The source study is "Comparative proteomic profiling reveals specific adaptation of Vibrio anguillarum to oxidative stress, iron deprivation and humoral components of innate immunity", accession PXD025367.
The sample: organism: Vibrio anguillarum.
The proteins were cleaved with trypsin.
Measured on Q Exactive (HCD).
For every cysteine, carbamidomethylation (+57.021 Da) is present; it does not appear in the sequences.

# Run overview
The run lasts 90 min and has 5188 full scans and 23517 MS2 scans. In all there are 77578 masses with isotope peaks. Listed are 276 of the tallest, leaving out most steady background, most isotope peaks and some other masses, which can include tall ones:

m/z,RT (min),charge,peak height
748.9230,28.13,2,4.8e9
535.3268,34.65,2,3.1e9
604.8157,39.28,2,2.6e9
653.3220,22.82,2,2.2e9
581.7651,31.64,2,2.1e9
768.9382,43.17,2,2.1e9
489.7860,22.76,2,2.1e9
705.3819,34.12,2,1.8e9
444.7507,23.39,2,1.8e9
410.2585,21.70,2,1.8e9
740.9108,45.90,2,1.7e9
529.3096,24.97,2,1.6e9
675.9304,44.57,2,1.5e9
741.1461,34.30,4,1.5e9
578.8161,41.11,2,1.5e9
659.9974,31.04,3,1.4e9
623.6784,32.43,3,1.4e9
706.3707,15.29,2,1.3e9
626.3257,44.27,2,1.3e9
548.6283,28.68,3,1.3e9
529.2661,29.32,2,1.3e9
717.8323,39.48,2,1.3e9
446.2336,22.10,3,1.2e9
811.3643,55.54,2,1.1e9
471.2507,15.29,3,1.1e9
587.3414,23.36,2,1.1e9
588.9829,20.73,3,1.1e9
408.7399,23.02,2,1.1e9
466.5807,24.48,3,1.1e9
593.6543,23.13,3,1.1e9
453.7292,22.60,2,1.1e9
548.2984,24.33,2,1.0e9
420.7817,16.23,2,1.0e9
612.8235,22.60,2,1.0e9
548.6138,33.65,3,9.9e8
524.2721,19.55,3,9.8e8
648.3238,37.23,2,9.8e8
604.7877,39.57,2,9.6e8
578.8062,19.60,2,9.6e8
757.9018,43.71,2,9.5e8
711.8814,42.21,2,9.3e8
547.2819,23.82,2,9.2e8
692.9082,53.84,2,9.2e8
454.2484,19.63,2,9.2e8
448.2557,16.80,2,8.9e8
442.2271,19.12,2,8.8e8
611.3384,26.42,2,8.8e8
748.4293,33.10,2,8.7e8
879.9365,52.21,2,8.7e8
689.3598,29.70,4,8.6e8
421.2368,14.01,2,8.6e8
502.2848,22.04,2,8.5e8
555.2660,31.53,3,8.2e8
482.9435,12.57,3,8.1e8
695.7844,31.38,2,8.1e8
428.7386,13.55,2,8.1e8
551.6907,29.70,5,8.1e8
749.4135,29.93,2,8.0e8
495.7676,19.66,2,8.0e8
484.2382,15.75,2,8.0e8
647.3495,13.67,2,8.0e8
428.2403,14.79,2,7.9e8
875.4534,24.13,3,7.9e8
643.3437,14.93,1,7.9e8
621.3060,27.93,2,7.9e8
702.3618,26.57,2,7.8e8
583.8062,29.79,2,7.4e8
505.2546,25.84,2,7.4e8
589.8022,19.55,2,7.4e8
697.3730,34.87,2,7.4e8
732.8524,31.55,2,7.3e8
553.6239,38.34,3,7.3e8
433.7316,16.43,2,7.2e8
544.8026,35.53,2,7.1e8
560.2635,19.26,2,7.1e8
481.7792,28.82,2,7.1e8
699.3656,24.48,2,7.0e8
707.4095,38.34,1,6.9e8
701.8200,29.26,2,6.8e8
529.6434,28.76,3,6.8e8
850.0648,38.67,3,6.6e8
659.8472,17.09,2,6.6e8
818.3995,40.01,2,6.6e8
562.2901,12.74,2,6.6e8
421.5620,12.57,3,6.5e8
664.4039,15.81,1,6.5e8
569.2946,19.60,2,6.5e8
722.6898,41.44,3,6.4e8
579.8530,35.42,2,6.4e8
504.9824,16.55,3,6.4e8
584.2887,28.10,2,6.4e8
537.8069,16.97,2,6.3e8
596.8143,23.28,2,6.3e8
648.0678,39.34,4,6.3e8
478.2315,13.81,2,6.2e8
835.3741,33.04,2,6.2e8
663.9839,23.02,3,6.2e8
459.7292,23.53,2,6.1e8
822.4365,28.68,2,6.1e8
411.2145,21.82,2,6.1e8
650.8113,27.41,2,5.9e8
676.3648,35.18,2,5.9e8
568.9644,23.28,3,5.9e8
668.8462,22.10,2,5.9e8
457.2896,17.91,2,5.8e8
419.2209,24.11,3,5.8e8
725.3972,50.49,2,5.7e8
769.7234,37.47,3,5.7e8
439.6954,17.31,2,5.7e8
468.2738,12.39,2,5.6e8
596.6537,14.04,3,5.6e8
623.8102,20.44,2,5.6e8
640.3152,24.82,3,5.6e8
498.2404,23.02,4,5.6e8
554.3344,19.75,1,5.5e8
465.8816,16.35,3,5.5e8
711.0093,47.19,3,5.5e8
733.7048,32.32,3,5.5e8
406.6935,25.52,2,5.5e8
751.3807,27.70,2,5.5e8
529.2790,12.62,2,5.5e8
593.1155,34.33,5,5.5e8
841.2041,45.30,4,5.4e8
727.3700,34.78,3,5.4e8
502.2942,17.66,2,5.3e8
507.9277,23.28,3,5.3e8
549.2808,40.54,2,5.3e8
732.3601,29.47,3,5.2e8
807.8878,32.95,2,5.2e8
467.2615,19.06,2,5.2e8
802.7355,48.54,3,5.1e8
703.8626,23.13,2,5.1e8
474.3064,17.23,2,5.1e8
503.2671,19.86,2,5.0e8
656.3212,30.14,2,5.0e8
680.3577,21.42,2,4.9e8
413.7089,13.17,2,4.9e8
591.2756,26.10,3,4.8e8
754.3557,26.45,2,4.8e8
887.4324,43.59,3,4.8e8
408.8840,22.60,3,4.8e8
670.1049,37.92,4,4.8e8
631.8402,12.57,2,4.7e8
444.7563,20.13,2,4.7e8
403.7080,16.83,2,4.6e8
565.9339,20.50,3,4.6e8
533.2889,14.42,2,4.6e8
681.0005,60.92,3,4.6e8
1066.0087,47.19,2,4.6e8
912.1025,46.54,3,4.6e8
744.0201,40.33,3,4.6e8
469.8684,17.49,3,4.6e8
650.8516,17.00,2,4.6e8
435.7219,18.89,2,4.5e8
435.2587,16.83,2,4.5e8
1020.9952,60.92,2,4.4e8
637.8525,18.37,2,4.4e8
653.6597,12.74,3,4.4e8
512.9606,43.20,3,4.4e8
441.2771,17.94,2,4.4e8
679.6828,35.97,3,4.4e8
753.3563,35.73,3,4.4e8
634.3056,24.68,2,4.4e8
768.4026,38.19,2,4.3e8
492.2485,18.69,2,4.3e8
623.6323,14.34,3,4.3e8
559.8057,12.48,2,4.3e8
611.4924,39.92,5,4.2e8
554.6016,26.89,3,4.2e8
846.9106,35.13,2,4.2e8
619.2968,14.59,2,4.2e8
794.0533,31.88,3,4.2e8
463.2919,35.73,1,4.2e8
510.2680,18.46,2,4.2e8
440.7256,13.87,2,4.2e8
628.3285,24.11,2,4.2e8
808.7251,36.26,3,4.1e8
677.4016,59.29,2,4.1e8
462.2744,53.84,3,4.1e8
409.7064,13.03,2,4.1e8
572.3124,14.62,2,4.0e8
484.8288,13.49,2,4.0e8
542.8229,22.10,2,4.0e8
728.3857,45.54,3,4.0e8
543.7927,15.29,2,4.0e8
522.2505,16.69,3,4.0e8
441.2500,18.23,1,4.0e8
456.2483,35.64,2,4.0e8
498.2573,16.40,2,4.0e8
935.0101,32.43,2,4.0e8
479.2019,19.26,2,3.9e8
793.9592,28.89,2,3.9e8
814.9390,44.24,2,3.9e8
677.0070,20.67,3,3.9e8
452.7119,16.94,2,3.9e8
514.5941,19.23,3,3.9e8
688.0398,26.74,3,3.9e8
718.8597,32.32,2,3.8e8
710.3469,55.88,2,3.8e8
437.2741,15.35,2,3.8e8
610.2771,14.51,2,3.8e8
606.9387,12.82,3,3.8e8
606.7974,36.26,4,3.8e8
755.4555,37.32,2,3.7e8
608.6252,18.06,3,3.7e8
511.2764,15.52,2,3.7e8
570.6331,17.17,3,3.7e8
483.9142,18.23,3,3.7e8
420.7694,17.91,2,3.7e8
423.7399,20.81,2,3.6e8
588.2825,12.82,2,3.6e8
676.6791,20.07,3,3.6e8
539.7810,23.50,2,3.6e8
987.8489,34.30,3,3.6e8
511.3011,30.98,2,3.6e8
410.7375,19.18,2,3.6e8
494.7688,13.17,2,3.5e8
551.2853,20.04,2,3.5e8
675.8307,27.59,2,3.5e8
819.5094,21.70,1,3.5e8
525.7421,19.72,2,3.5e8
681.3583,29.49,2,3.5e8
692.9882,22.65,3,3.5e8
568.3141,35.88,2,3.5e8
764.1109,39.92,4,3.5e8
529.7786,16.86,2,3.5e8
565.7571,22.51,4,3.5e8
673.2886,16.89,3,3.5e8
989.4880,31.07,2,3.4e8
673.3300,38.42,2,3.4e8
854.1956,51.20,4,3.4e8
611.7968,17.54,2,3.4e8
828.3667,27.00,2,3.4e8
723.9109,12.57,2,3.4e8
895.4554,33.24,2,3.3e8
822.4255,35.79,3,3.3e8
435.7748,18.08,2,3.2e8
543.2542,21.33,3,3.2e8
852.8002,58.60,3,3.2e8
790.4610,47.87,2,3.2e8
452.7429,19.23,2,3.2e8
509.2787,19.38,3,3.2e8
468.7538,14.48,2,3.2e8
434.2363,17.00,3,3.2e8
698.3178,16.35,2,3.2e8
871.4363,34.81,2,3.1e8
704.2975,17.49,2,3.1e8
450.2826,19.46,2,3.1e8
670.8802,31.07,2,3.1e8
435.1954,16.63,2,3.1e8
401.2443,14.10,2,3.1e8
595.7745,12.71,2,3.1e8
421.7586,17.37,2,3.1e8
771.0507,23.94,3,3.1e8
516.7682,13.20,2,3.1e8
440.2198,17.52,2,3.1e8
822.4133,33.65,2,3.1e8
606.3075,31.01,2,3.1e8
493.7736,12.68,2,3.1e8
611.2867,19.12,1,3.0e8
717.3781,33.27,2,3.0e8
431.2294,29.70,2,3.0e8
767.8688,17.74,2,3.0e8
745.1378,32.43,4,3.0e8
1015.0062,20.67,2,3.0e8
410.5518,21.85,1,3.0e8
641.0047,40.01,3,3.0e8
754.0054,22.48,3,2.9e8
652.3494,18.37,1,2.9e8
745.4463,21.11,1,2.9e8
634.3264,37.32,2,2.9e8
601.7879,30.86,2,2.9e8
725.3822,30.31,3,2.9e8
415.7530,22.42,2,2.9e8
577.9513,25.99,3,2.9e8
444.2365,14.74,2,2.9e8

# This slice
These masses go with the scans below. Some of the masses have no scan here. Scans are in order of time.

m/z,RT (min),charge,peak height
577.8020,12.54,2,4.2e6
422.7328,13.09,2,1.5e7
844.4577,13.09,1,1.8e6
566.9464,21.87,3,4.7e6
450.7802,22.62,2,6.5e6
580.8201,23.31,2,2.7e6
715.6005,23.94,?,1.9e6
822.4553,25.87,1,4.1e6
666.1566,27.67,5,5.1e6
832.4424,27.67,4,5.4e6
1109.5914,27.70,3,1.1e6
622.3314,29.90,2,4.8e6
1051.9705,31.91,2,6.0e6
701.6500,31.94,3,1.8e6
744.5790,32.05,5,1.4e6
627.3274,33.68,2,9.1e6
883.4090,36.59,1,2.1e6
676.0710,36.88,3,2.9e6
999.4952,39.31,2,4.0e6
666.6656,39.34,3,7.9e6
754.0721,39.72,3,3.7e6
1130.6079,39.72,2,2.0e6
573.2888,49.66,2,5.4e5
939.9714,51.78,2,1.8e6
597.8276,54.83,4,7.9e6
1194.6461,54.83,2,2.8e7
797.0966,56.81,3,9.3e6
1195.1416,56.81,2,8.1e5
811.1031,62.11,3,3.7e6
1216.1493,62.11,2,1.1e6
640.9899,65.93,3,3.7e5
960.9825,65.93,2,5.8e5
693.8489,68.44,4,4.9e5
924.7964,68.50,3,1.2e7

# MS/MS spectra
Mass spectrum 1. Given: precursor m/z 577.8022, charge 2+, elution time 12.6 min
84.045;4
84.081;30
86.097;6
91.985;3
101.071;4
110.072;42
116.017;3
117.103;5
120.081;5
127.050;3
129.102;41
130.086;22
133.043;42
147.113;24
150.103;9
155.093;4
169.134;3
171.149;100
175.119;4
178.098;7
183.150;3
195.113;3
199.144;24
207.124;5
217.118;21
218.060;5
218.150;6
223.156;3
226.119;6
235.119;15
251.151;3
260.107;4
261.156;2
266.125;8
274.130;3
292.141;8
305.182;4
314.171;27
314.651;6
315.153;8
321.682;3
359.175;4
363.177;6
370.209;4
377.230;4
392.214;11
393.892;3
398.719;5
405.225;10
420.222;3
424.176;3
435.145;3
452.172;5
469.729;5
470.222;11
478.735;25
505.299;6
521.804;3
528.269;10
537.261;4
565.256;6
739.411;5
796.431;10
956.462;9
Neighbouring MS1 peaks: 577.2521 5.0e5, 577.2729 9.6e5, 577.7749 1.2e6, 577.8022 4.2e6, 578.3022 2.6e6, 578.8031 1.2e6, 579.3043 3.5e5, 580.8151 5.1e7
Best candidate: VVCGPHISSAK
Chance of being right: 0.99
Peaks accounted for:
84.081: imm. K-NH3
86.097: imm. L/I
110.072: imm. H
129.102: y(1)-H2O
130.086: y(1)-NH3
133.043: imm. C(cam)
147.113: y(1)
171.149: a(2)
199.144: b(2)
207.124: internal PH-CO
218.060: internal CG
218.150: y(2)
223.156: internal HI-CO
235.119: internal PH
251.151: internal HI
260.107: internal VC
292.141: internal GPH
305.182: y(3)
321.682: y(6)++
359.175: b(3)
370.209: y(7)++
392.214: y(4)
398.719: y(8)++
405.225: internal GPHI
452.172: internal CGPH
469.729: y(9)-H2O++
470.222: y(9)-NH3++
478.735: y(9)++
505.299: y(5)
528.269: y(10)++
739.411: y(7)
796.431: y(8)
956.462: y(9)

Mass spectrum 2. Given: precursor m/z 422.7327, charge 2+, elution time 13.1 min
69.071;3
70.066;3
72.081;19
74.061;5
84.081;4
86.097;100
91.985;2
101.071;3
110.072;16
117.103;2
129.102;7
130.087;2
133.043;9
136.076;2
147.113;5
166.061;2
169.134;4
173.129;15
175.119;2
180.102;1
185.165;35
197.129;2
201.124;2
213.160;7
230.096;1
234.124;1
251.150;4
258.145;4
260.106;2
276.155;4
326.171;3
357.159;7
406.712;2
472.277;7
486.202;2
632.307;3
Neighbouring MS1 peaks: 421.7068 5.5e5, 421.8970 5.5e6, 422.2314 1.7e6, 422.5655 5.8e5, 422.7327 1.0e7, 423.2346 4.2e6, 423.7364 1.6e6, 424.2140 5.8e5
Best candidate: IVCPVEK
Chance of being right: 0.95
Peaks accounted for:
70.066: imm. P
72.081: imm. V
84.081: imm. K-NH3
86.097: imm. L/I
129.102: y(1)-H2O
130.087: y(1)-NH3
133.043: imm. C(cam)
147.113: y(1)
169.134: internal PV-CO
185.165: a(2)
197.129: internal PV
213.160: b(2)
258.145: y(2)-H2O
260.106: internal VC
276.155: y(2)
326.171: internal PVE
357.159: internal VCP
472.277: y(4)
486.202: internal CPVE
632.307: y(5)

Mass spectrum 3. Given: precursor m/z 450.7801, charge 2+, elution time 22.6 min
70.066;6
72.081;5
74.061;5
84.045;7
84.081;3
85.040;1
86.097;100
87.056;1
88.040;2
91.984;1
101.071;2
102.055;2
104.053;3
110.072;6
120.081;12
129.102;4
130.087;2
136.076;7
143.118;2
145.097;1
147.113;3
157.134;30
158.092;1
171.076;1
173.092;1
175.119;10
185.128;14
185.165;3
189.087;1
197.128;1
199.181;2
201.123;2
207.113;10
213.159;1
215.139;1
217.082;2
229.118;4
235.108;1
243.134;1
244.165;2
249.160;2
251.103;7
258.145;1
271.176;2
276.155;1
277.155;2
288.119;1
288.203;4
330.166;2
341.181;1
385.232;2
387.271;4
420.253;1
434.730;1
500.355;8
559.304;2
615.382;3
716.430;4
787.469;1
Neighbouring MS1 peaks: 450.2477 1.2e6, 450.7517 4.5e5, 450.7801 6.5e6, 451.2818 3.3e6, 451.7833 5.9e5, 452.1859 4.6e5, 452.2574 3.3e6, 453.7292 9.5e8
Best candidate: LATN[+0.9840]LVIR
Chance of being right: 0.50
Runners-up: LATN[+0.9840]LVLR, 0.50
I/L variants: identical fragment masses.
Peaks accounted for under the best match:
72.081: imm. V
74.061: imm. T
86.097: imm. L/I
145.097: internal AT-CO
157.134: a(2)
158.092: y(1)-NH3
173.092: internal AT
175.119: y(1)
185.128: b(2)
185.165: internal LV-CO
189.087: internal TN[+0.9840]-CO
201.123: internal N[+0.9840]L-CO
213.159: internal LV
217.082: internal TN[+0.9840]
229.118: internal N[+0.9840]L
271.176: y(2)-NH3
288.119: internal ATN[+0.9840]
288.203: y(2)
330.166: internal TN[+0.9840]L
385.232: y(7)-H2O++
387.271: y(3)
500.355: y(4)
615.382: y(5)
716.430: y(6)
787.469: y(7)

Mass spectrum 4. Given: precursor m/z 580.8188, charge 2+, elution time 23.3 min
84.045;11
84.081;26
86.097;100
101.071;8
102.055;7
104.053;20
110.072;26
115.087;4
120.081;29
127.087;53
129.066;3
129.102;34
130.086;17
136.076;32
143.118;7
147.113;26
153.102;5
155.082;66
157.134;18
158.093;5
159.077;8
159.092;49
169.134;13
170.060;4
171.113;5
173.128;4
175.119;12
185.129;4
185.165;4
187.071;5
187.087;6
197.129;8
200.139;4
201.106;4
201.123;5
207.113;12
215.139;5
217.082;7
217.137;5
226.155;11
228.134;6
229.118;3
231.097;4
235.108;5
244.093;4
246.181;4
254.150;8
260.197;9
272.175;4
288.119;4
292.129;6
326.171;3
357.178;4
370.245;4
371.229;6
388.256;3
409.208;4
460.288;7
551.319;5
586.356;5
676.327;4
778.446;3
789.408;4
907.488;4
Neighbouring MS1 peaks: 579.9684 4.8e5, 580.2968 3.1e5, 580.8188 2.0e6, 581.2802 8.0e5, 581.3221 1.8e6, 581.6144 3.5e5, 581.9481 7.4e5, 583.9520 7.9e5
Best candidate: GPVENLYQLK
Chance of being right: 0.99
Peaks accounted for:
84.045: imm. E-H2O
84.081: imm. K-NH3
86.097: imm. L/I
101.071: imm. Q
102.055: imm. E
127.087: a(2)
129.102: y(1)-H2O
130.086: y(1)-NH3
136.076: imm. Y
147.113: y(1)
155.082: b(2)
169.134: internal PV-CO
197.129: internal PV
200.139: internal NL-CO
201.123: internal VE-CO
226.155: a(3)
228.134: internal NL
229.118: internal VE
244.093: internal EN
254.150: b(3)
260.197: y(2)
292.129: internal YQ
326.171: internal PVE
357.178: internal ENL
370.245: y(3)-H2O
371.229: y(3)-NH3
388.256: y(3)
551.319: y(4)
778.446: y(6)
907.488: y(7)

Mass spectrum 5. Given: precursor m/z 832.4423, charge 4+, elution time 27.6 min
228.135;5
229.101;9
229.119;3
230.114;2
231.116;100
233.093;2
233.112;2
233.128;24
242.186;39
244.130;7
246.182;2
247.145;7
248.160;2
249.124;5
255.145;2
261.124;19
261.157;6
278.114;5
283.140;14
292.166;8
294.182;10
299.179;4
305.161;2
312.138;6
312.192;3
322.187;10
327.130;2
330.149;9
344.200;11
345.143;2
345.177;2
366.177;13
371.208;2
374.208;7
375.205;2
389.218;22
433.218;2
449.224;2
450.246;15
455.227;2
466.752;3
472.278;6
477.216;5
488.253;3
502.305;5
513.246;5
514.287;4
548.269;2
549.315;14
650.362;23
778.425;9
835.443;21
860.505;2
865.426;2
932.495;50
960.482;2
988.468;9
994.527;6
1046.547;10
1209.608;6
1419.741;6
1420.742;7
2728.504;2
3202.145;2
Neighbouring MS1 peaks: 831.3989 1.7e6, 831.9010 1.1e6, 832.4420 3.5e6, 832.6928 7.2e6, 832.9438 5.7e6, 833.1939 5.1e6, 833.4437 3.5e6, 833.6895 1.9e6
Best candidate: VMIKPYKPMTFVQTDKPIYNPGQTVQFR
Chance of being right: 0.90
Peaks accounted for:
228.135: internal VQ
229.101: internal PM
230.114: internal QT
231.116: b(2)
233.093: internal MT
233.128: internal PY-CO
242.186: internal IK
244.130: internal DK
247.145: internal FV
249.124: internal TF
261.124: internal PY
278.114: internal YN
283.140: internal PGQ
292.166: internal YK
305.161: y(2)-NH3
312.138: internal PMT-H2O
322.187: y(2)
327.130: internal QTD-H2O
330.149: internal PMT
344.200: b(3)
345.143: internal QTD
345.177: internal TDK
374.208: internal PIY
375.205: internal FVQ
389.218: internal KPY
433.218: y(3)-NH3
450.246: y(3)
466.752: y(8)++
477.216: internal PMTF
488.253: internal PIYN
502.305: internal IKPY
549.315: y(4)
650.362: y(5)
778.425: y(6)
835.443: y(7)
860.505: b(7)
932.495: y(8)
994.527: b(17)-NH3++
1046.547: y(9)
1209.608: y(10)
1419.741: y(12)
1420.742: y(12) 13C

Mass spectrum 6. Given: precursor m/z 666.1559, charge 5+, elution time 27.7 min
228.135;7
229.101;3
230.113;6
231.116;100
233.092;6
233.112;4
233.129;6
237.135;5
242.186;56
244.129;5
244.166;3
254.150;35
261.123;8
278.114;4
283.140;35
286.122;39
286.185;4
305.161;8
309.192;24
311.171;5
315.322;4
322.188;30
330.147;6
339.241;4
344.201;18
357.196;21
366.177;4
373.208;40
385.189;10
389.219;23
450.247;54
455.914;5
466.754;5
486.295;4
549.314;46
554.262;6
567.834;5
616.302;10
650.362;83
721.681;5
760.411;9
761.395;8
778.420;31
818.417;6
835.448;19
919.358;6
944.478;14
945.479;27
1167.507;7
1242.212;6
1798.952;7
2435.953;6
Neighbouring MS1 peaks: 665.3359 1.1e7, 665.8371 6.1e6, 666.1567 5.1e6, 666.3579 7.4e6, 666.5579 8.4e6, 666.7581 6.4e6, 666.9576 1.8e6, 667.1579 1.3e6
The same neutral mass as scan 5, at another charge and at about the same time. The peaks in common include that scan's b(3), y(2), y(3), y(4), y(5), y(6), y(7) and y(8)++.
Best candidate: VMIKPYKPMTFVQTDKPIYNPGQTVQFR
Chance of being right: 0.90
Peaks accounted for:
228.135: internal VQ
229.101: internal PM
230.113: internal QT
231.116: b(2)
233.129: internal PY-CO
242.186: internal IK
244.129: internal DK
261.123: internal PY
278.114: internal YN
283.140: internal PGQ
305.161: y(2)-NH3
322.188: y(2)
330.147: internal PMT
339.241: internal IKP
344.201: b(3)
357.196: internal KPM
389.219: internal KPY
450.247: y(3)
466.754: y(8)++
549.314: y(4)
650.362: y(5)
760.411: y(6)-H2O
761.395: y(6)-NH3
778.420: y(6)
818.417: y(7)-NH3
835.448: y(7)

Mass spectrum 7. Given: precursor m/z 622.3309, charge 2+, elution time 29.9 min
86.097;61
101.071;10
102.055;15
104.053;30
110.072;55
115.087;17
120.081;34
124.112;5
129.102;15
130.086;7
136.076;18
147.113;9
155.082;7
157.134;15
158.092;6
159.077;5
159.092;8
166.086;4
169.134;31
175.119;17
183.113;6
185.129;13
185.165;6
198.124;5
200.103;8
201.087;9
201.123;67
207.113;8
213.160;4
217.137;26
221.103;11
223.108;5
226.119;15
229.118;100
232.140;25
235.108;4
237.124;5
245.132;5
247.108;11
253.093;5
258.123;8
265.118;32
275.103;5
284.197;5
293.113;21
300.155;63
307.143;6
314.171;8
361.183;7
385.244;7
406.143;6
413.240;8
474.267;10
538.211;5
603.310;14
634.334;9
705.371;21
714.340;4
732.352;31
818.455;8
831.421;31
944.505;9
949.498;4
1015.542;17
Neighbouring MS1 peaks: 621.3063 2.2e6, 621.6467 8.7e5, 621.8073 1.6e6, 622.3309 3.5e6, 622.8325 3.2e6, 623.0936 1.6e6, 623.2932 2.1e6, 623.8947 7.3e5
Best candidate: VEALVEELEGR
Chance of being right: 0.99
Peaks accounted for:
86.097: imm. L/I
102.055: imm. E
157.134: internal AL-CO
158.092: y(1)-NH3
175.119: y(1)
185.129: internal AL
185.165: internal LV-CO
201.087: internal EA
201.123: a(2)
213.160: internal LV
229.118: b(2)
232.140: y(2)
284.197: internal ALV
300.155: b(3)
314.171: internal EAL
361.183: y(3)
385.244: a(4)
413.240: b(4)
474.267: y(4)
603.310: y(5)
714.340: y(6)-H2O
732.352: y(6)
831.421: y(7)
944.505: y(8)
1015.542: y(9)
Apparently also in the isolation window: EYMIAMQSLR [z=2] - b(2) 293.113, y(5) 634.334, y(6) 705.371, y(7) 818.455, y(8) 949.498

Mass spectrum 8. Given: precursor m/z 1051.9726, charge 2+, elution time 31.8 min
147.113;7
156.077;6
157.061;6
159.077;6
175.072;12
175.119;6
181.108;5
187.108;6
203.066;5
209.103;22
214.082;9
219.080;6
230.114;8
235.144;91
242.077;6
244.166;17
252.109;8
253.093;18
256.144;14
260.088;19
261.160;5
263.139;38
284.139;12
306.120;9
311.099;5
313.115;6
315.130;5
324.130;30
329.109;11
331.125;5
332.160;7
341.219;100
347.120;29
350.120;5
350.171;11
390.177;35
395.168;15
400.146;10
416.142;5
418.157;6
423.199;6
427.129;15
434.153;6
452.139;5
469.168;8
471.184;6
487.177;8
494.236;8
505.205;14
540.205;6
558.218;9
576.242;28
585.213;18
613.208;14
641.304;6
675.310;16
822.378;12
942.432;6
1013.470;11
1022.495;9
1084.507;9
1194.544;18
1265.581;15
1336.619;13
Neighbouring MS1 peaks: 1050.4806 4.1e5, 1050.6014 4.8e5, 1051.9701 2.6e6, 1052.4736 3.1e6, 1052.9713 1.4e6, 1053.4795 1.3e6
Best candidate: YVSSGDSAAAGDSLFVAN[+0.9840]HAY
Chance of being right: 0.99
Peaks accounted for:
230.114: internal SAA
235.144: a(2)
242.077: internal SGD-H2O
260.088: internal SGD
263.139: b(2)
315.130: internal AAGD
324.130: internal AN[+0.9840]H
331.125: internal GDSA
332.160: b(3)-H2O
347.120: internal SSGD
350.171: b(3)
390.177: y(3)
395.168: internal AN[+0.9840]HA
423.199: internal VAN[+0.9840]H
505.205: y(4)
576.242: y(5)
675.310: y(6)
822.378: y(7)
1022.495: y(9)
1194.544: y(11)
1265.581: y(12)
1336.619: y(13)

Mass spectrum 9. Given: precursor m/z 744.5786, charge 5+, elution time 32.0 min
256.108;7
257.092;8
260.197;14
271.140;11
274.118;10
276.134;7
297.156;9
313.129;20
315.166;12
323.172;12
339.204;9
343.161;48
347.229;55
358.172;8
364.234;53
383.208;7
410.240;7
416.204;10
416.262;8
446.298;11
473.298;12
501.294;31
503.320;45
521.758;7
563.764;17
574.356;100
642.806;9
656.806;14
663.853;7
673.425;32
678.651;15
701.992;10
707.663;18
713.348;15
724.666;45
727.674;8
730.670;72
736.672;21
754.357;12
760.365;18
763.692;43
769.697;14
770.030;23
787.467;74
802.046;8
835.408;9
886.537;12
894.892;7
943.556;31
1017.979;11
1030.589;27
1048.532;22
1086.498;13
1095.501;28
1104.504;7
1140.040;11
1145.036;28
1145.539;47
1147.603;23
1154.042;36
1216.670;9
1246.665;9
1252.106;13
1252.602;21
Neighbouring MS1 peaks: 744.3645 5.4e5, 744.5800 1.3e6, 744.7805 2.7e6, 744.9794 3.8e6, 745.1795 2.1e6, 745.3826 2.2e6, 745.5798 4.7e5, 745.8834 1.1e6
Best candidate: LHLHPSSCHGWIIGEHGDSSVPVWSGVNVAGVSLK
Chance of being right: 0.99
Peaks accounted for:
256.108: internal WS-H2O
260.197: y(2)
271.140: internal GVN
274.118: internal WS
315.166: internal AGVS
347.229: y(3)
358.172: internal SGVN
364.234: b(3)
383.208: internal PVW
446.298: y(4)
473.298: a(4)
501.294: b(4)
503.320: y(5)
563.764: b(10)++
574.356: y(6)
656.806: b(11)++
673.425: y(7)
678.651: b(18)+++
707.663: b(19)+++
713.348: b(12)++
736.672: b(20)+++
769.697: b(21)+++
770.030: b(21)+++ 13C
787.467: y(8)
802.046: b(22)+++
886.537: y(9)
943.556: y(10)
1030.589: y(11)
1095.501: b(20)-H2O++
1104.504: b(20)++
1145.036: b(21)-H2O++
1145.539: b(21)-H2O++ 13C
1147.603: y(23)++
1154.042: b(21)++
1216.670: y(12)
1252.106: b(23)++
1252.602: b(23)++ 13C

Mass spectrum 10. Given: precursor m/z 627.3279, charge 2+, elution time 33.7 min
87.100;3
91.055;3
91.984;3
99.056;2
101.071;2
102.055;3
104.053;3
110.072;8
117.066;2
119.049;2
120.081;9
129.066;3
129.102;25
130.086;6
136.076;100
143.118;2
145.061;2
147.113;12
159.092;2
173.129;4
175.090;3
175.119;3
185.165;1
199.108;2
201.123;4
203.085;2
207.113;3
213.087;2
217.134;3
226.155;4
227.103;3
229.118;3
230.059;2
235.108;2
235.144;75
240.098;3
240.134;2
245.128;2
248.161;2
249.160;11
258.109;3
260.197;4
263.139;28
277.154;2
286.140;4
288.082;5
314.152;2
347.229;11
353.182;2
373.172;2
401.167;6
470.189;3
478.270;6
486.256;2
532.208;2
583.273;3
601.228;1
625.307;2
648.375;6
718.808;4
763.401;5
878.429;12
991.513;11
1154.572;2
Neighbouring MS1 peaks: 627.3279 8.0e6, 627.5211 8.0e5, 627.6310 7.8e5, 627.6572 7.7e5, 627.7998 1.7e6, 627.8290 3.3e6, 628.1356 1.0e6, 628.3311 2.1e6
Best candidate: VYIDDGLMSLK
Chance of being right: 0.99
Peaks accounted for:
104.053: imm. M
129.102: y(1)-H2O
130.086: y(1)-NH3
136.076: imm. Y
147.113: y(1)
173.129: internal SL-CO
201.123: internal SL
229.118: internal ID
235.144: a(2)
245.128: b(2)-H2O
249.160: internal YI-CO
260.197: y(2)
263.139: b(2)
277.154: internal YI
286.140: internal DGL
288.082: internal DDG
347.229: y(3)
401.167: internal IDDG
478.270: y(4)
648.375: y(6)
763.401: y(7)
878.429: y(8)
991.513: y(9)
1154.572: y(10)

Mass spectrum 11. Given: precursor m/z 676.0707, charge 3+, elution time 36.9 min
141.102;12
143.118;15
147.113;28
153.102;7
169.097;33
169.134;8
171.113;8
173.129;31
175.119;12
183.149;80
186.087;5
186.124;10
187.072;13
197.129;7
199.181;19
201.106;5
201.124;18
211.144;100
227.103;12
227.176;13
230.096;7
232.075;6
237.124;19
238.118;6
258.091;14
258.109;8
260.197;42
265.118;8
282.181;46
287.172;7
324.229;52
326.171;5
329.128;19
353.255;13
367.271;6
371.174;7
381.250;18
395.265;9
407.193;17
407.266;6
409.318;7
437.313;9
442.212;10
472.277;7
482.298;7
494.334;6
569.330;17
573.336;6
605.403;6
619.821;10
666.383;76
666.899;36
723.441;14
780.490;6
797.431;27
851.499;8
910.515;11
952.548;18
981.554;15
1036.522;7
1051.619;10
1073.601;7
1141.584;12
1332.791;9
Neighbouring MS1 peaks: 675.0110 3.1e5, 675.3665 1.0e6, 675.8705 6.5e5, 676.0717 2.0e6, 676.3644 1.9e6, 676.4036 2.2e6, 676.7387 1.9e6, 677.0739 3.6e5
Best candidate: AGEPLILPALVTGKPPPDIK
Chance of being right: 0.99
Peaks accounted for:
147.113: y(1)
258.109: b(3)
260.197: y(2)
282.181: internal LPA
287.172: internal TGK
324.229: internal PLI
326.171: internal PDI
381.250: internal PALV
395.265: internal ILPA
407.193: internal PPPD
437.313: internal PLIL
472.277: y(4)
482.298: internal PALVT
569.330: y(5)
605.403: internal PLILPA
666.383: y(6)
666.899: y(13)++
723.441: y(14)++
851.499: y(8)
952.548: y(9)
1051.619: y(10)
1332.791: y(13)

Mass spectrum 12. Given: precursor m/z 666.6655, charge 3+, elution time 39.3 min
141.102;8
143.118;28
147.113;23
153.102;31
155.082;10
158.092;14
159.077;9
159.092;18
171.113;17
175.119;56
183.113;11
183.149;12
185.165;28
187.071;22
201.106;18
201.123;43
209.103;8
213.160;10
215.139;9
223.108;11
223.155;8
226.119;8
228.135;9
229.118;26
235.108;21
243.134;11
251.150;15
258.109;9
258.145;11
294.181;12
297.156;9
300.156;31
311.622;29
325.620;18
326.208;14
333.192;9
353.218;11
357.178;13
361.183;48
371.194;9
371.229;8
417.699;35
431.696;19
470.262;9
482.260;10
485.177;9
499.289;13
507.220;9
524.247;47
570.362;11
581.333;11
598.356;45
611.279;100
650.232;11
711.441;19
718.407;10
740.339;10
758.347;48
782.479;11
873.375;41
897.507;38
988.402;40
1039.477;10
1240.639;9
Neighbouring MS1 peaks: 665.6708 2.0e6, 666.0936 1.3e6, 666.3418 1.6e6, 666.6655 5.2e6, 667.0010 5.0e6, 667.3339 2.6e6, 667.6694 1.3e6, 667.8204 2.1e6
Best candidate: KLEQVLADLDDFSYGER
Chance of being right: 0.99
Peaks accounted for:
158.092: y(1)-NH3
159.077: internal AD-CO
175.119: y(1)
185.165: internal VL-CO
187.071: internal AD
201.123: internal DL-CO
213.160: internal VL
215.139: internal LE-CO
228.135: internal QV
229.118: internal DL
235.108: internal FS
243.134: internal LE
258.109: internal EQ
300.156: internal LAD
353.218: b(3)-H2O
357.178: internal EQV
361.183: y(3)
371.194: internal LEQ
371.229: b(3)
470.262: internal LEQV
482.260: b(4)-NH3
499.289: b(4)
507.220: y(4)-NH3
524.247: y(4)
570.362: a(5)
581.333: b(5)-NH3
598.356: b(5)
611.279: y(5)
711.441: b(6)
740.339: y(6)-H2O
758.347: y(6)
782.479: b(7)
873.375: y(7)
897.507: b(8)
988.402: y(8)
1240.639: b(11)

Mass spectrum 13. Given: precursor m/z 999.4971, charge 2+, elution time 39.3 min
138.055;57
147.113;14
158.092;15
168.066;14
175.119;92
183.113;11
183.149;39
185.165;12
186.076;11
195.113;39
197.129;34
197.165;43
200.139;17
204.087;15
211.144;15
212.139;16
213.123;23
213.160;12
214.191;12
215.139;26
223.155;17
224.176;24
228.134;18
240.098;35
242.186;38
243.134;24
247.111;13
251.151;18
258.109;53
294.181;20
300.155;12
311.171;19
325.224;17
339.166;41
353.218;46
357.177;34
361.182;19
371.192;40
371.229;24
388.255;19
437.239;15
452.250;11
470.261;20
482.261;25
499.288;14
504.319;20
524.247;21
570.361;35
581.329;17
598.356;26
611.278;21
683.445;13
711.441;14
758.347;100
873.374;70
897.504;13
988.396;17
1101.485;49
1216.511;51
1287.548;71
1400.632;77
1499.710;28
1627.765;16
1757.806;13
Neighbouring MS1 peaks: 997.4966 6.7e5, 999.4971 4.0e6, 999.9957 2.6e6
Same neutral mass as scan 12, at another charge and at about the same time. The peaks in common include that scan's b(8), y(1), y(3), y(4), y(5), y(6), y(7) and y(8).
Best candidate: KLEQVLADLDDFSYGER
Chance of being right: 0.99
Peaks accounted for:
158.092: y(1)-NH3
175.119: y(1)
185.165: internal VL-CO
200.139: internal QV-CO
213.160: internal VL
214.191: a(2)
215.139: internal LE-CO
224.176: b(2)-H2O
228.134: internal QV
240.098: internal EQ-H2O
242.186: b(2)
243.134: internal LE
258.109: internal EQ
300.155: internal LAD
339.166: internal EQV-H2O
353.218: b(3)-H2O
357.177: internal EQV
361.182: y(3)
371.192: internal LEQ
371.229: b(3)
470.261: internal LEQV
482.261: b(4)-NH3
499.288: b(4)
524.247: y(4)
570.361: a(5)
581.329: b(5)-NH3
598.356: b(5)
611.278: y(5)
683.445: a(6)
711.441: b(6)
758.347: y(6)
873.374: y(7)
897.504: b(8)
988.396: y(8)
1101.485: y(9)
1216.511: y(10)
1287.548: y(11)
1400.632: y(12)
1499.710: y(13)
1627.765: y(14)

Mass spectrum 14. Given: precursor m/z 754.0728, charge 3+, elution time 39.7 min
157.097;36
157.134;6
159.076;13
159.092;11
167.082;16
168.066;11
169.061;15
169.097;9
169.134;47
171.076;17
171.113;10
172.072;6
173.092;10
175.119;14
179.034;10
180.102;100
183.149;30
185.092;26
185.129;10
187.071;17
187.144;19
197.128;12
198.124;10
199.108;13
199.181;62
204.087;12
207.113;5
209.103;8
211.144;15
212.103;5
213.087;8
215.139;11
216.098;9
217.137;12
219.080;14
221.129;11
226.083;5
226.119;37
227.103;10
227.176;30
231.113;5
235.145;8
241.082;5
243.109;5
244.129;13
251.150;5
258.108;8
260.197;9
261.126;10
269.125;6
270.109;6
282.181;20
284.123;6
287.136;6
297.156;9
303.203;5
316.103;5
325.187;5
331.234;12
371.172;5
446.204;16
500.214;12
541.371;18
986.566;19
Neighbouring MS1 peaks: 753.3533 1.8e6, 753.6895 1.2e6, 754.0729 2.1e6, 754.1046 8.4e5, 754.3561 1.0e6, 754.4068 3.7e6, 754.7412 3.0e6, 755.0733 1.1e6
Best candidate: IIANTAGNQEYVPSFNPIALK
Chance of being right: 0.90
Peaks accounted for:
199.181: a(2)
227.176: b(2)
260.197: y(2)
331.234: y(3)
541.371: y(5)
986.566: y(9)

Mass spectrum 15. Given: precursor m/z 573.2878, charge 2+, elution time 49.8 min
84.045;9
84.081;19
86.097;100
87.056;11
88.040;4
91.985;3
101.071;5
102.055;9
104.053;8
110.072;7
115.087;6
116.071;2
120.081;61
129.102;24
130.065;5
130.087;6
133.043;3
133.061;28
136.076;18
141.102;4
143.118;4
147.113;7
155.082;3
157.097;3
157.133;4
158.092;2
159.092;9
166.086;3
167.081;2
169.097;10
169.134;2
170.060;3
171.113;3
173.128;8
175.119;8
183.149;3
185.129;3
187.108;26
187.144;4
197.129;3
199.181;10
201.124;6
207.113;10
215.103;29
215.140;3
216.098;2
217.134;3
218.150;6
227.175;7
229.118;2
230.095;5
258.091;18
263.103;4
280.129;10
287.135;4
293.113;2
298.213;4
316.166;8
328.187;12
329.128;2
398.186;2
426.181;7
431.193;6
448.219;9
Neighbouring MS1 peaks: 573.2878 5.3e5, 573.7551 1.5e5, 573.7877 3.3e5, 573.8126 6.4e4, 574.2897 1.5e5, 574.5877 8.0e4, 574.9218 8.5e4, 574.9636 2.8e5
Best candidate: DVILPCPAFN
Chance of being right: 0.98
Peaks accounted for:
86.097: imm. L/I
87.056: imm. N
88.040: a(1)
120.081: imm. F
133.043: imm. C(cam)
133.061: y(1)
141.102: internal PA-CO
169.097: internal PA
187.108: a(2)
199.181: internal IL-CO
215.103: b(2)
227.175: internal IL
230.095: internal PC-CO
258.091: internal PC
263.103: y(2)-NH3
280.129: y(2)
316.166: internal PAF
328.187: b(3)
329.128: internal CPA
426.181: internal PCPA
431.193: y(4)-NH3
448.219: y(4)

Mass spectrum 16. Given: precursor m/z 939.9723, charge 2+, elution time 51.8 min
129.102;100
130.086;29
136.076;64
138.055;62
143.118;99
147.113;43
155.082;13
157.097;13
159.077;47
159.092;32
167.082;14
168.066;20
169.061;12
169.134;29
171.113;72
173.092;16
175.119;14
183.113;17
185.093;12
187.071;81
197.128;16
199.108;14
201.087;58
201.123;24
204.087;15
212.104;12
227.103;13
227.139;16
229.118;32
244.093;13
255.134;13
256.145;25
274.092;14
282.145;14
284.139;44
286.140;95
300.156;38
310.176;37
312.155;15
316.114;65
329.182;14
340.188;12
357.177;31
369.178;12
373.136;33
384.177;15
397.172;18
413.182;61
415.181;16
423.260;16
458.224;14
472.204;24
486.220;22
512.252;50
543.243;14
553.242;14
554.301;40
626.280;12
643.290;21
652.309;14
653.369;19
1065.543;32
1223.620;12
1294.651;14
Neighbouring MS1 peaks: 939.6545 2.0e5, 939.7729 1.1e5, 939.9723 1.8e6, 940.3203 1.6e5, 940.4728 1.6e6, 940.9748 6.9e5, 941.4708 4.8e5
Best candidate: GIDAEVASAPWQ[+0.9840]VMLYK
Chance of being right: 0.95
Peaks accounted for:
129.102: y(1)-H2O
130.086: y(1)-NH3
136.076: imm. Y
143.118: a(2)
147.113: y(1)
159.092: imm. W
171.113: b(2)
286.140: b(3)
300.156: internal IDA
310.176: y(2)
316.114: internal DAE
329.182: a(4)
357.177: b(4)
413.182: internal PWQ[+0.9840]
415.181: internal DAEV
423.260: y(3)
458.224: a(5)
486.220: b(5)
512.252: internal PWQ[+0.9840]V
554.301: y(4)
643.290: internal PWQ[+0.9840]VM
653.369: y(5)
1065.543: y(8)
1223.620: y(10)
1294.651: y(11)

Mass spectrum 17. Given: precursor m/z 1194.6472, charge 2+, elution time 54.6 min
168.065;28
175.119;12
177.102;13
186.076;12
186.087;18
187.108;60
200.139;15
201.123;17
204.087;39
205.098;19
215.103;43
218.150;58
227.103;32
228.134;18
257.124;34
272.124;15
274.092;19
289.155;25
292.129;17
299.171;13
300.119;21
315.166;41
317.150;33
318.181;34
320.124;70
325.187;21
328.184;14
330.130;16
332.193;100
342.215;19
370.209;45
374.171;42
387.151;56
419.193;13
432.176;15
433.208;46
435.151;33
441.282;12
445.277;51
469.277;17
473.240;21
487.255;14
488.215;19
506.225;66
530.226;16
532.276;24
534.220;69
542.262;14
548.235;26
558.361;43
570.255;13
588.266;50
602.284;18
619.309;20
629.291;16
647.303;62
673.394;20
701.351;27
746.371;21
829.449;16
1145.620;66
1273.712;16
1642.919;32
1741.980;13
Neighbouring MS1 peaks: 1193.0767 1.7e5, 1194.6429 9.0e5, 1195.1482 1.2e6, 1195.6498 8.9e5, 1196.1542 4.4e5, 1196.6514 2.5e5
Best candidate: DVDGFLVGGAALKPEFVDIINAK
Chance of being right: 0.99
Peaks accounted for:
177.102: internal GF-CO
186.087: internal NA
187.108: a(2)
200.139: y(2)-H2O
201.123: y(2)-NH3
205.098: internal GF
215.103: b(2)
218.150: y(2)
227.103: internal PE
228.134: internal IN
257.124: internal GGAA
272.124: internal VDG
299.171: internal INA
315.166: y(3)-NH3
318.181: internal GFL
320.124: internal DGF
328.184: internal VDI
330.130: b(3)
332.193: y(3)
374.171: internal PEF
387.151: b(4)
419.193: internal VDGF
433.208: internal DGFL
445.277: y(4)
473.240: internal PEFV
506.225: a(5)
534.220: b(5)
558.361: y(5)
588.266: internal PEFVD
619.309: a(6)
629.291: b(6)-H2O
647.303: b(6)
673.394: y(6)
701.351: internal PEFVDI
746.371: b(7)
1145.620: y(10)
1273.712: y(11)
1642.919: y(16)
1741.980: y(17)

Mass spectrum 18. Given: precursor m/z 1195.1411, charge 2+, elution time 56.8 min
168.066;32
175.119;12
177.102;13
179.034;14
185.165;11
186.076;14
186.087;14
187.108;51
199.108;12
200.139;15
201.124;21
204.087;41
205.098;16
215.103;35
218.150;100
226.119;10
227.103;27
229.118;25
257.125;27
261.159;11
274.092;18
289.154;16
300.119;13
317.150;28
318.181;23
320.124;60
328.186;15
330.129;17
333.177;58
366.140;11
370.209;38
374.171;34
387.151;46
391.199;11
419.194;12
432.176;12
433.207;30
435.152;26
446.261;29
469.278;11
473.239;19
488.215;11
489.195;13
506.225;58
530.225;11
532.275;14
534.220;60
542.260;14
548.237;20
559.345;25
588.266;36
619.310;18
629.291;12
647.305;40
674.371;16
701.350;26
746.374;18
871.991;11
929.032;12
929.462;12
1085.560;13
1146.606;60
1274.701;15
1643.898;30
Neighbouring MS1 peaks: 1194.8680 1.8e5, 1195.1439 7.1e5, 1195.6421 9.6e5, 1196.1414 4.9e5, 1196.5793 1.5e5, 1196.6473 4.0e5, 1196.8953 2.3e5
Against scan 17, the neutral mass is about 0.99 Da heavier. Recurring here: that scan's b(2), b(3), b(4), b(5), b(6), b(7) and y(2). Shifted by that mass: that scan's y(3) to 333.177, y(4) to 446.261, y(5) to 559.345, y(6) to 674.371, y(10) to 1146.606.
Best candidate: DVDGFLVGGAALKPEFVDIIN[+0.9840]AK
Chance of being right: 0.99
Peaks accounted for:
177.102: internal GF-CO
186.087: internal GGA
187.108: a(2)
199.108: internal PE-CO
200.139: y(2)-H2O
201.124: y(2)-NH3
205.098: internal GF
215.103: b(2)
218.150: y(2)
227.103: internal PE
229.118: internal DI
257.125: internal GGAA
261.159: internal FL
318.181: internal GFL
320.124: internal DGF
328.186: internal VDI
330.129: b(3)
333.177: y(3)
374.171: internal PEF
387.151: b(4)
419.194: internal VDGF
433.207: internal DGFL
446.261: y(4)
473.239: internal PEFV
506.225: a(5)
534.220: b(5)
559.345: y(5)
588.266: internal PEFVD
619.310: a(6)
629.291: b(6)-H2O
647.305: b(6)
674.371: y(6)
701.350: internal PEFVDI
746.374: b(7)
871.991: y(17)++
1146.606: y(10)
1274.701: y(11)
1643.898: y(16)

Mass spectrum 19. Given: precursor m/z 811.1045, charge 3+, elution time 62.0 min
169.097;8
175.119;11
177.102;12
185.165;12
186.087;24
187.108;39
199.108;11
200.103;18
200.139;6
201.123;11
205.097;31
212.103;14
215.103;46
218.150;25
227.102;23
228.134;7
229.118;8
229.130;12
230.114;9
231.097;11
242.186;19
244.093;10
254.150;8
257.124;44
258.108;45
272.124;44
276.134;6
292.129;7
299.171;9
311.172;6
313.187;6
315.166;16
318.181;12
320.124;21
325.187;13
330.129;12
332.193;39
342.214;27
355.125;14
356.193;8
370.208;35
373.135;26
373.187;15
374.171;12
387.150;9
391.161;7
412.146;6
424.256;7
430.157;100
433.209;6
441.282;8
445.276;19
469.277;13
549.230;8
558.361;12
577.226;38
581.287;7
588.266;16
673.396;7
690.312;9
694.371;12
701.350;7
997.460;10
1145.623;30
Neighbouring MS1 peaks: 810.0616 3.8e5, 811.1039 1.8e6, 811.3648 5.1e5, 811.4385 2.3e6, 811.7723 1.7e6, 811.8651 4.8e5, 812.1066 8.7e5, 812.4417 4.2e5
Against scan 17, the neutral mass is about 43.01 Da heavier. Shared peaks include scan 17's y(2), y(3), y(4), y(5) and y(10). Moved by the same mass: that scan's b(2) to 258.108, b(3) to 373.135, b(4) to 430.157, b(5) to 577.226, b(6) to 690.312.
Best candidate: [+43.0058]-DVDGFLVGGAALKPEFVDIINAK
Chance of being right: 0.85
Peaks accounted for:
186.087: internal GGA
200.103: internal GAA
200.139: y(2)-H2O
201.123: y(2)-NH3
218.150: y(2)
230.114: a(2)
257.124: internal GGAA
258.108: b(2)
272.124: internal VDG
299.171: internal INA
313.187: internal GAAL
315.166: y(3)-NH3
318.181: internal GFL
320.124: internal DGF
332.193: y(3)
355.125: b(3)-H2O
373.135: b(3)
374.171: internal PEF
412.146: b(4)-H2O
430.157: b(4)
433.209: internal DGFL
445.276: y(4)
549.230: a(5)
558.361: y(5)
577.226: b(5)
588.266: internal PEFVD
690.312: b(6)
701.350: internal PEFVDI
1145.623: y(10)

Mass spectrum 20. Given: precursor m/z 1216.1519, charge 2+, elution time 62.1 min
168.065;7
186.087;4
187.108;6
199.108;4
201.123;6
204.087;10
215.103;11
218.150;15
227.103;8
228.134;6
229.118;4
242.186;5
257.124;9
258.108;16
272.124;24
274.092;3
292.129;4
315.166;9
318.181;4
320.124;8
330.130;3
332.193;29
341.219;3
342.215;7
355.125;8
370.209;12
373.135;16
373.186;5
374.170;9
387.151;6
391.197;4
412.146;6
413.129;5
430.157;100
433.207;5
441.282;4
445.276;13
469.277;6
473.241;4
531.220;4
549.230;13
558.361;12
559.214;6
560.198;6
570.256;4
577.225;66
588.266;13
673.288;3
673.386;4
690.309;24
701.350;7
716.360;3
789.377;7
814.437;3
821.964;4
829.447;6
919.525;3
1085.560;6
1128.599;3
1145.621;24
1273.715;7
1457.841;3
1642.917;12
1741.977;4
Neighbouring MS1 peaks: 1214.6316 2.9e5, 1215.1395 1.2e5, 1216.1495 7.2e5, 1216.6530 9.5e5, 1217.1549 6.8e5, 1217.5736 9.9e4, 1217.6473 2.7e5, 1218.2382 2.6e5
Same neutral mass as scan 19, in a different charge state and at about the same time. Recurring here: scan 19's b(4), b(5), b(6), y(2), y(3), y(4), y(5) and y(10).
Best candidate: [+43.0058]-DVDGFLVGGAALKPEFVDIINAK
Chance of being right: 0.85
Peaks accounted for:
186.087: internal NA
187.108: internal VD-CO
199.108: internal PE-CO
201.123: y(2)-NH3
215.103: internal VD
218.150: y(2)
227.103: internal PE
228.134: internal IN
229.118: internal DI
242.186: internal LK
257.124: internal GGAA
258.108: b(2)
272.124: internal VDG
315.166: y(3)-NH3
318.181: internal GFL
320.124: internal DGF
332.193: y(3)
341.219: internal IIN
355.125: b(3)-H2O
373.135: b(3)
374.170: internal PEF
412.146: b(4)-H2O
430.157: b(4)
433.207: internal DGFL
445.276: y(4)
473.241: internal PEFV
549.230: a(5)
558.361: y(5)
559.214: b(5)-H2O
577.225: b(5)
588.266: internal PEFVD
673.386: y(6)
690.309: b(6)
701.350: internal PEFVDI
789.377: b(7)
821.964: y(16)++
919.525: y(8)
1128.599: y(10)-NH3
1145.621: y(10)
1273.715: y(11)
1457.841: y(13)
1642.917: y(16)
1741.977: y(17)

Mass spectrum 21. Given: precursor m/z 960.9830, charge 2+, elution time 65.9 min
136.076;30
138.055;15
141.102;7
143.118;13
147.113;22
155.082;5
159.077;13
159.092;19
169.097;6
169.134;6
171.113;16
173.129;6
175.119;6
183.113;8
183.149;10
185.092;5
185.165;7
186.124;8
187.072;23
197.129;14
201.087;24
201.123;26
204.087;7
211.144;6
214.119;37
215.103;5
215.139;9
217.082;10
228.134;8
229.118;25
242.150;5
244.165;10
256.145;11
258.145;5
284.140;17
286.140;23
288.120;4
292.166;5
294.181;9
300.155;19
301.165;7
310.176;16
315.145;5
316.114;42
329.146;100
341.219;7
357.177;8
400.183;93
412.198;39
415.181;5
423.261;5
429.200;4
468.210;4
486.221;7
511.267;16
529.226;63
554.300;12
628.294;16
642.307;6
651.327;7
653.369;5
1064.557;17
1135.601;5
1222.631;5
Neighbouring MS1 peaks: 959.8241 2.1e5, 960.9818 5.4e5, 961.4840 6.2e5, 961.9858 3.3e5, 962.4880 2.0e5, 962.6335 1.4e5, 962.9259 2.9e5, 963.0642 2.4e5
Against scan 16, this peptide measures about 42.02 Da heavier. Shared peaks include that scan's y(1), y(2), y(3), y(4) and y(5).
Best candidate: [+43.0058]-GIDAEVASAPWQVMLYK
Chance of being right: 0.90
Peaks accounted for:
136.076: imm. Y
141.102: internal AP-CO
143.118: internal VA-CO
147.113: y(1)
159.077: internal AS
159.092: imm. W
169.097: internal AP
171.113: internal VA
186.124: a(2)
187.072: internal DA
201.087: internal AE
201.123: internal ID-CO
214.119: b(2)
228.134: internal QV
229.118: internal ID
256.145: internal PW-CO
258.145: internal VAS
284.140: internal PW
292.166: y(2)-H2O
300.155: internal IDA
310.176: y(2)
315.145: internal WQ
316.114: internal DAE
329.146: b(3)
400.183: b(4)
412.198: internal PWQ
415.181: internal DAEV
423.261: y(3)
429.200: internal IDAE
511.267: internal PWQV
529.226: b(5)
554.300: y(4)
628.294: b(6)
642.307: internal PWQVM
653.369: y(5)
1064.557: y(8)
1135.601: y(9)
1222.631: y(10)

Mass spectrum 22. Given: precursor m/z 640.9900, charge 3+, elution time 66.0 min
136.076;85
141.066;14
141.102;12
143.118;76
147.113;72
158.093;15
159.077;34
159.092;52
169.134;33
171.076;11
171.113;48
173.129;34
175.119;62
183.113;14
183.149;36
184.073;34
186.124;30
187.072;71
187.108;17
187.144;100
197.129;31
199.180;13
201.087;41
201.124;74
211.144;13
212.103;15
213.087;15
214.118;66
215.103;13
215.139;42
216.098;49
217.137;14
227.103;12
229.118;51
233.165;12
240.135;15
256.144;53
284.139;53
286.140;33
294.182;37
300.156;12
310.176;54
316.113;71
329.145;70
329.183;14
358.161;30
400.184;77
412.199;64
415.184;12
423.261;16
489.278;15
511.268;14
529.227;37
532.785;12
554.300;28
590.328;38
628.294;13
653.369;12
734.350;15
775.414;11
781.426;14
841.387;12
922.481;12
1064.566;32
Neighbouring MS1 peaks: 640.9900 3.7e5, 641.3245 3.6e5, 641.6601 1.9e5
The same neutral mass as scan 21, in a different charge state and at about the same time. The peaks in common include scan 21's b(5), b(6), y(1), y(2), y(3), y(4), y(5) and y(8).
Best candidate: [+43.0058]-GIDAEVASAPWQVMLYK
Chance of being right: 0.90
Peaks accounted for:
136.076: imm. Y
147.113: y(1)
159.092: imm. W
186.124: a(2)
214.118: b(2)
300.156: internal IDA
310.176: y(2)
316.113: internal DAE
329.145: b(3)
329.183: internal VASA
400.184: b(4)
412.199: internal PWQ
415.184: internal DAEV
423.261: y(3)
511.268: internal PWQV
529.227: b(5)
532.785: y(8)++
554.300: y(4)
628.294: b(6)
653.369: y(5)
781.426: y(6)
1064.566: y(8)

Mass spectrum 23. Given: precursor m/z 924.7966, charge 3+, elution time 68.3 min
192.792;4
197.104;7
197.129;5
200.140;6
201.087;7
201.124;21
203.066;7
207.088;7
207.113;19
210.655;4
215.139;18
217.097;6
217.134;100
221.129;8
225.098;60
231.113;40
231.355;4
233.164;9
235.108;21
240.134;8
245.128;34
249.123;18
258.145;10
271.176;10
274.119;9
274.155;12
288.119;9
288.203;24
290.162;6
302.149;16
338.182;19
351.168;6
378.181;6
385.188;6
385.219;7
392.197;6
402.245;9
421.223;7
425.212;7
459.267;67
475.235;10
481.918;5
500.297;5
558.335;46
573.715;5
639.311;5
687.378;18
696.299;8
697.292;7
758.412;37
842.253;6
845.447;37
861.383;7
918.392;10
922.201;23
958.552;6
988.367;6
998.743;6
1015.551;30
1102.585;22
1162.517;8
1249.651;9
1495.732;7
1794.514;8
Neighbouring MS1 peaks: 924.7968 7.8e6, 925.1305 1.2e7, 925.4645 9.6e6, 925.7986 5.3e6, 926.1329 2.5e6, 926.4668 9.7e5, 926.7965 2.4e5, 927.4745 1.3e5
Best candidate: HSISDSSFGPFFTLFSGLSAEVGNLR
Chance of being right: 0.99
Peaks accounted for:
197.104: a(2)
197.129: internal TL-H2O
201.087: internal AE
201.124: internal SI
203.066: internal SD
207.088: b(2)-H2O
207.113: internal SF-CO
215.139: internal TL
217.097: internal SF-H2O
217.134: internal PF-CO
221.129: internal FT-CO
225.098: b(2)
231.113: internal FT-H2O
235.108: internal SF
240.134: internal SGL-H2O
245.128: internal PF
249.123: internal FT
258.145: internal SGL
271.176: y(2)-NH3
288.119: internal SAE
288.203: y(2)
302.149: internal FGP
338.182: b(3)
385.219: y(3)-NH3
392.197: internal PFF
402.245: y(3)
425.212: b(4)
459.267: y(4)
558.335: y(5)
687.378: y(6)
696.299: b(7)-H2O
758.412: y(7)
845.447: y(8)
918.392: b(9)
1015.551: y(10)
1102.585: y(11)
1162.517: b(11)
1249.651: y(12)

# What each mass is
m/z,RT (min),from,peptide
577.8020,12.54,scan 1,VVCGPHISSAK
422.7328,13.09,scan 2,IVCPVEK
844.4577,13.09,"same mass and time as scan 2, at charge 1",IVCPVEK
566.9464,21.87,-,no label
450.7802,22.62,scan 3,LATN[+0.9840]LVIR (I or L uncertain)
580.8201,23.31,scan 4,GPVENLYQLK
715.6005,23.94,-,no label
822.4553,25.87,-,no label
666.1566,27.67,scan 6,VMIKPYKPMTFVQTDKPIYNPGQTVQFR
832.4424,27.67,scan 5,VMIKPYKPMTFVQTDKPIYNPGQTVQFR
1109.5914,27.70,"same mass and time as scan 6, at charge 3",VMIKPYKPMTFVQTDKPIYNPGQTVQFR
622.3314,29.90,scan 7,VEALVEELEGR
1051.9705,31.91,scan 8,YVSSGDSAAAGDSLFVAN[+0.9840]HAY
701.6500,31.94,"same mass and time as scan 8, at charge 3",YVSSGDSAAAGDSLFVAN[+0.9840]HAY
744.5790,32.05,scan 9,LHLHPSSCHGWIIGEHGDSSVPVWSGVNVAGVSLK
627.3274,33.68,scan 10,VYIDDGLMSLK
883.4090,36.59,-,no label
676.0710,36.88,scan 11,AGEPLILPALVTGKPPPDIK
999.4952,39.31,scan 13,KLEQVLADLDDFSYGER
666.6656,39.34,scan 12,KLEQVLADLDDFSYGER
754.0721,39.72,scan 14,IIANTAGNQEYVPSFNPIALK
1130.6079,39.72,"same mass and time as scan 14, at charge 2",IIANTAGNQEYVPSFNPIALK
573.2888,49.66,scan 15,DVILPCPAFN
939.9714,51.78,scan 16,GIDAEVASAPWQ[+0.9840]VMLYK
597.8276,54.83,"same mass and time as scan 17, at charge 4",DVDGFLVGGAALKPEFVDIINAK
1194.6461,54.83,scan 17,DVDGFLVGGAALKPEFVDIINAK
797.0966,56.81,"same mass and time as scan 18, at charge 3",DVDGFLVGGAALKPEFVDIIN[+0.9840]AK
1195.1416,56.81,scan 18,DVDGFLVGGAALKPEFVDIIN[+0.9840]AK
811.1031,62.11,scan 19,[+43.0058]-DVDGFLVGGAALKPEFVDIINAK
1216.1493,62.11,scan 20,[+43.0058]-DVDGFLVGGAALKPEFVDIINAK
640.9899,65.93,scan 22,[+43.0058]-GIDAEVASAPWQVMLYK
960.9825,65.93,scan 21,[+43.0058]-GIDAEVASAPWQVMLYK
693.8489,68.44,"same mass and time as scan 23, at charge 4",HSISDSSFGPFFTLFSGLSAEVGNLR
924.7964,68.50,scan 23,HSISDSSFGPFFTLFSGLSAEVGNLR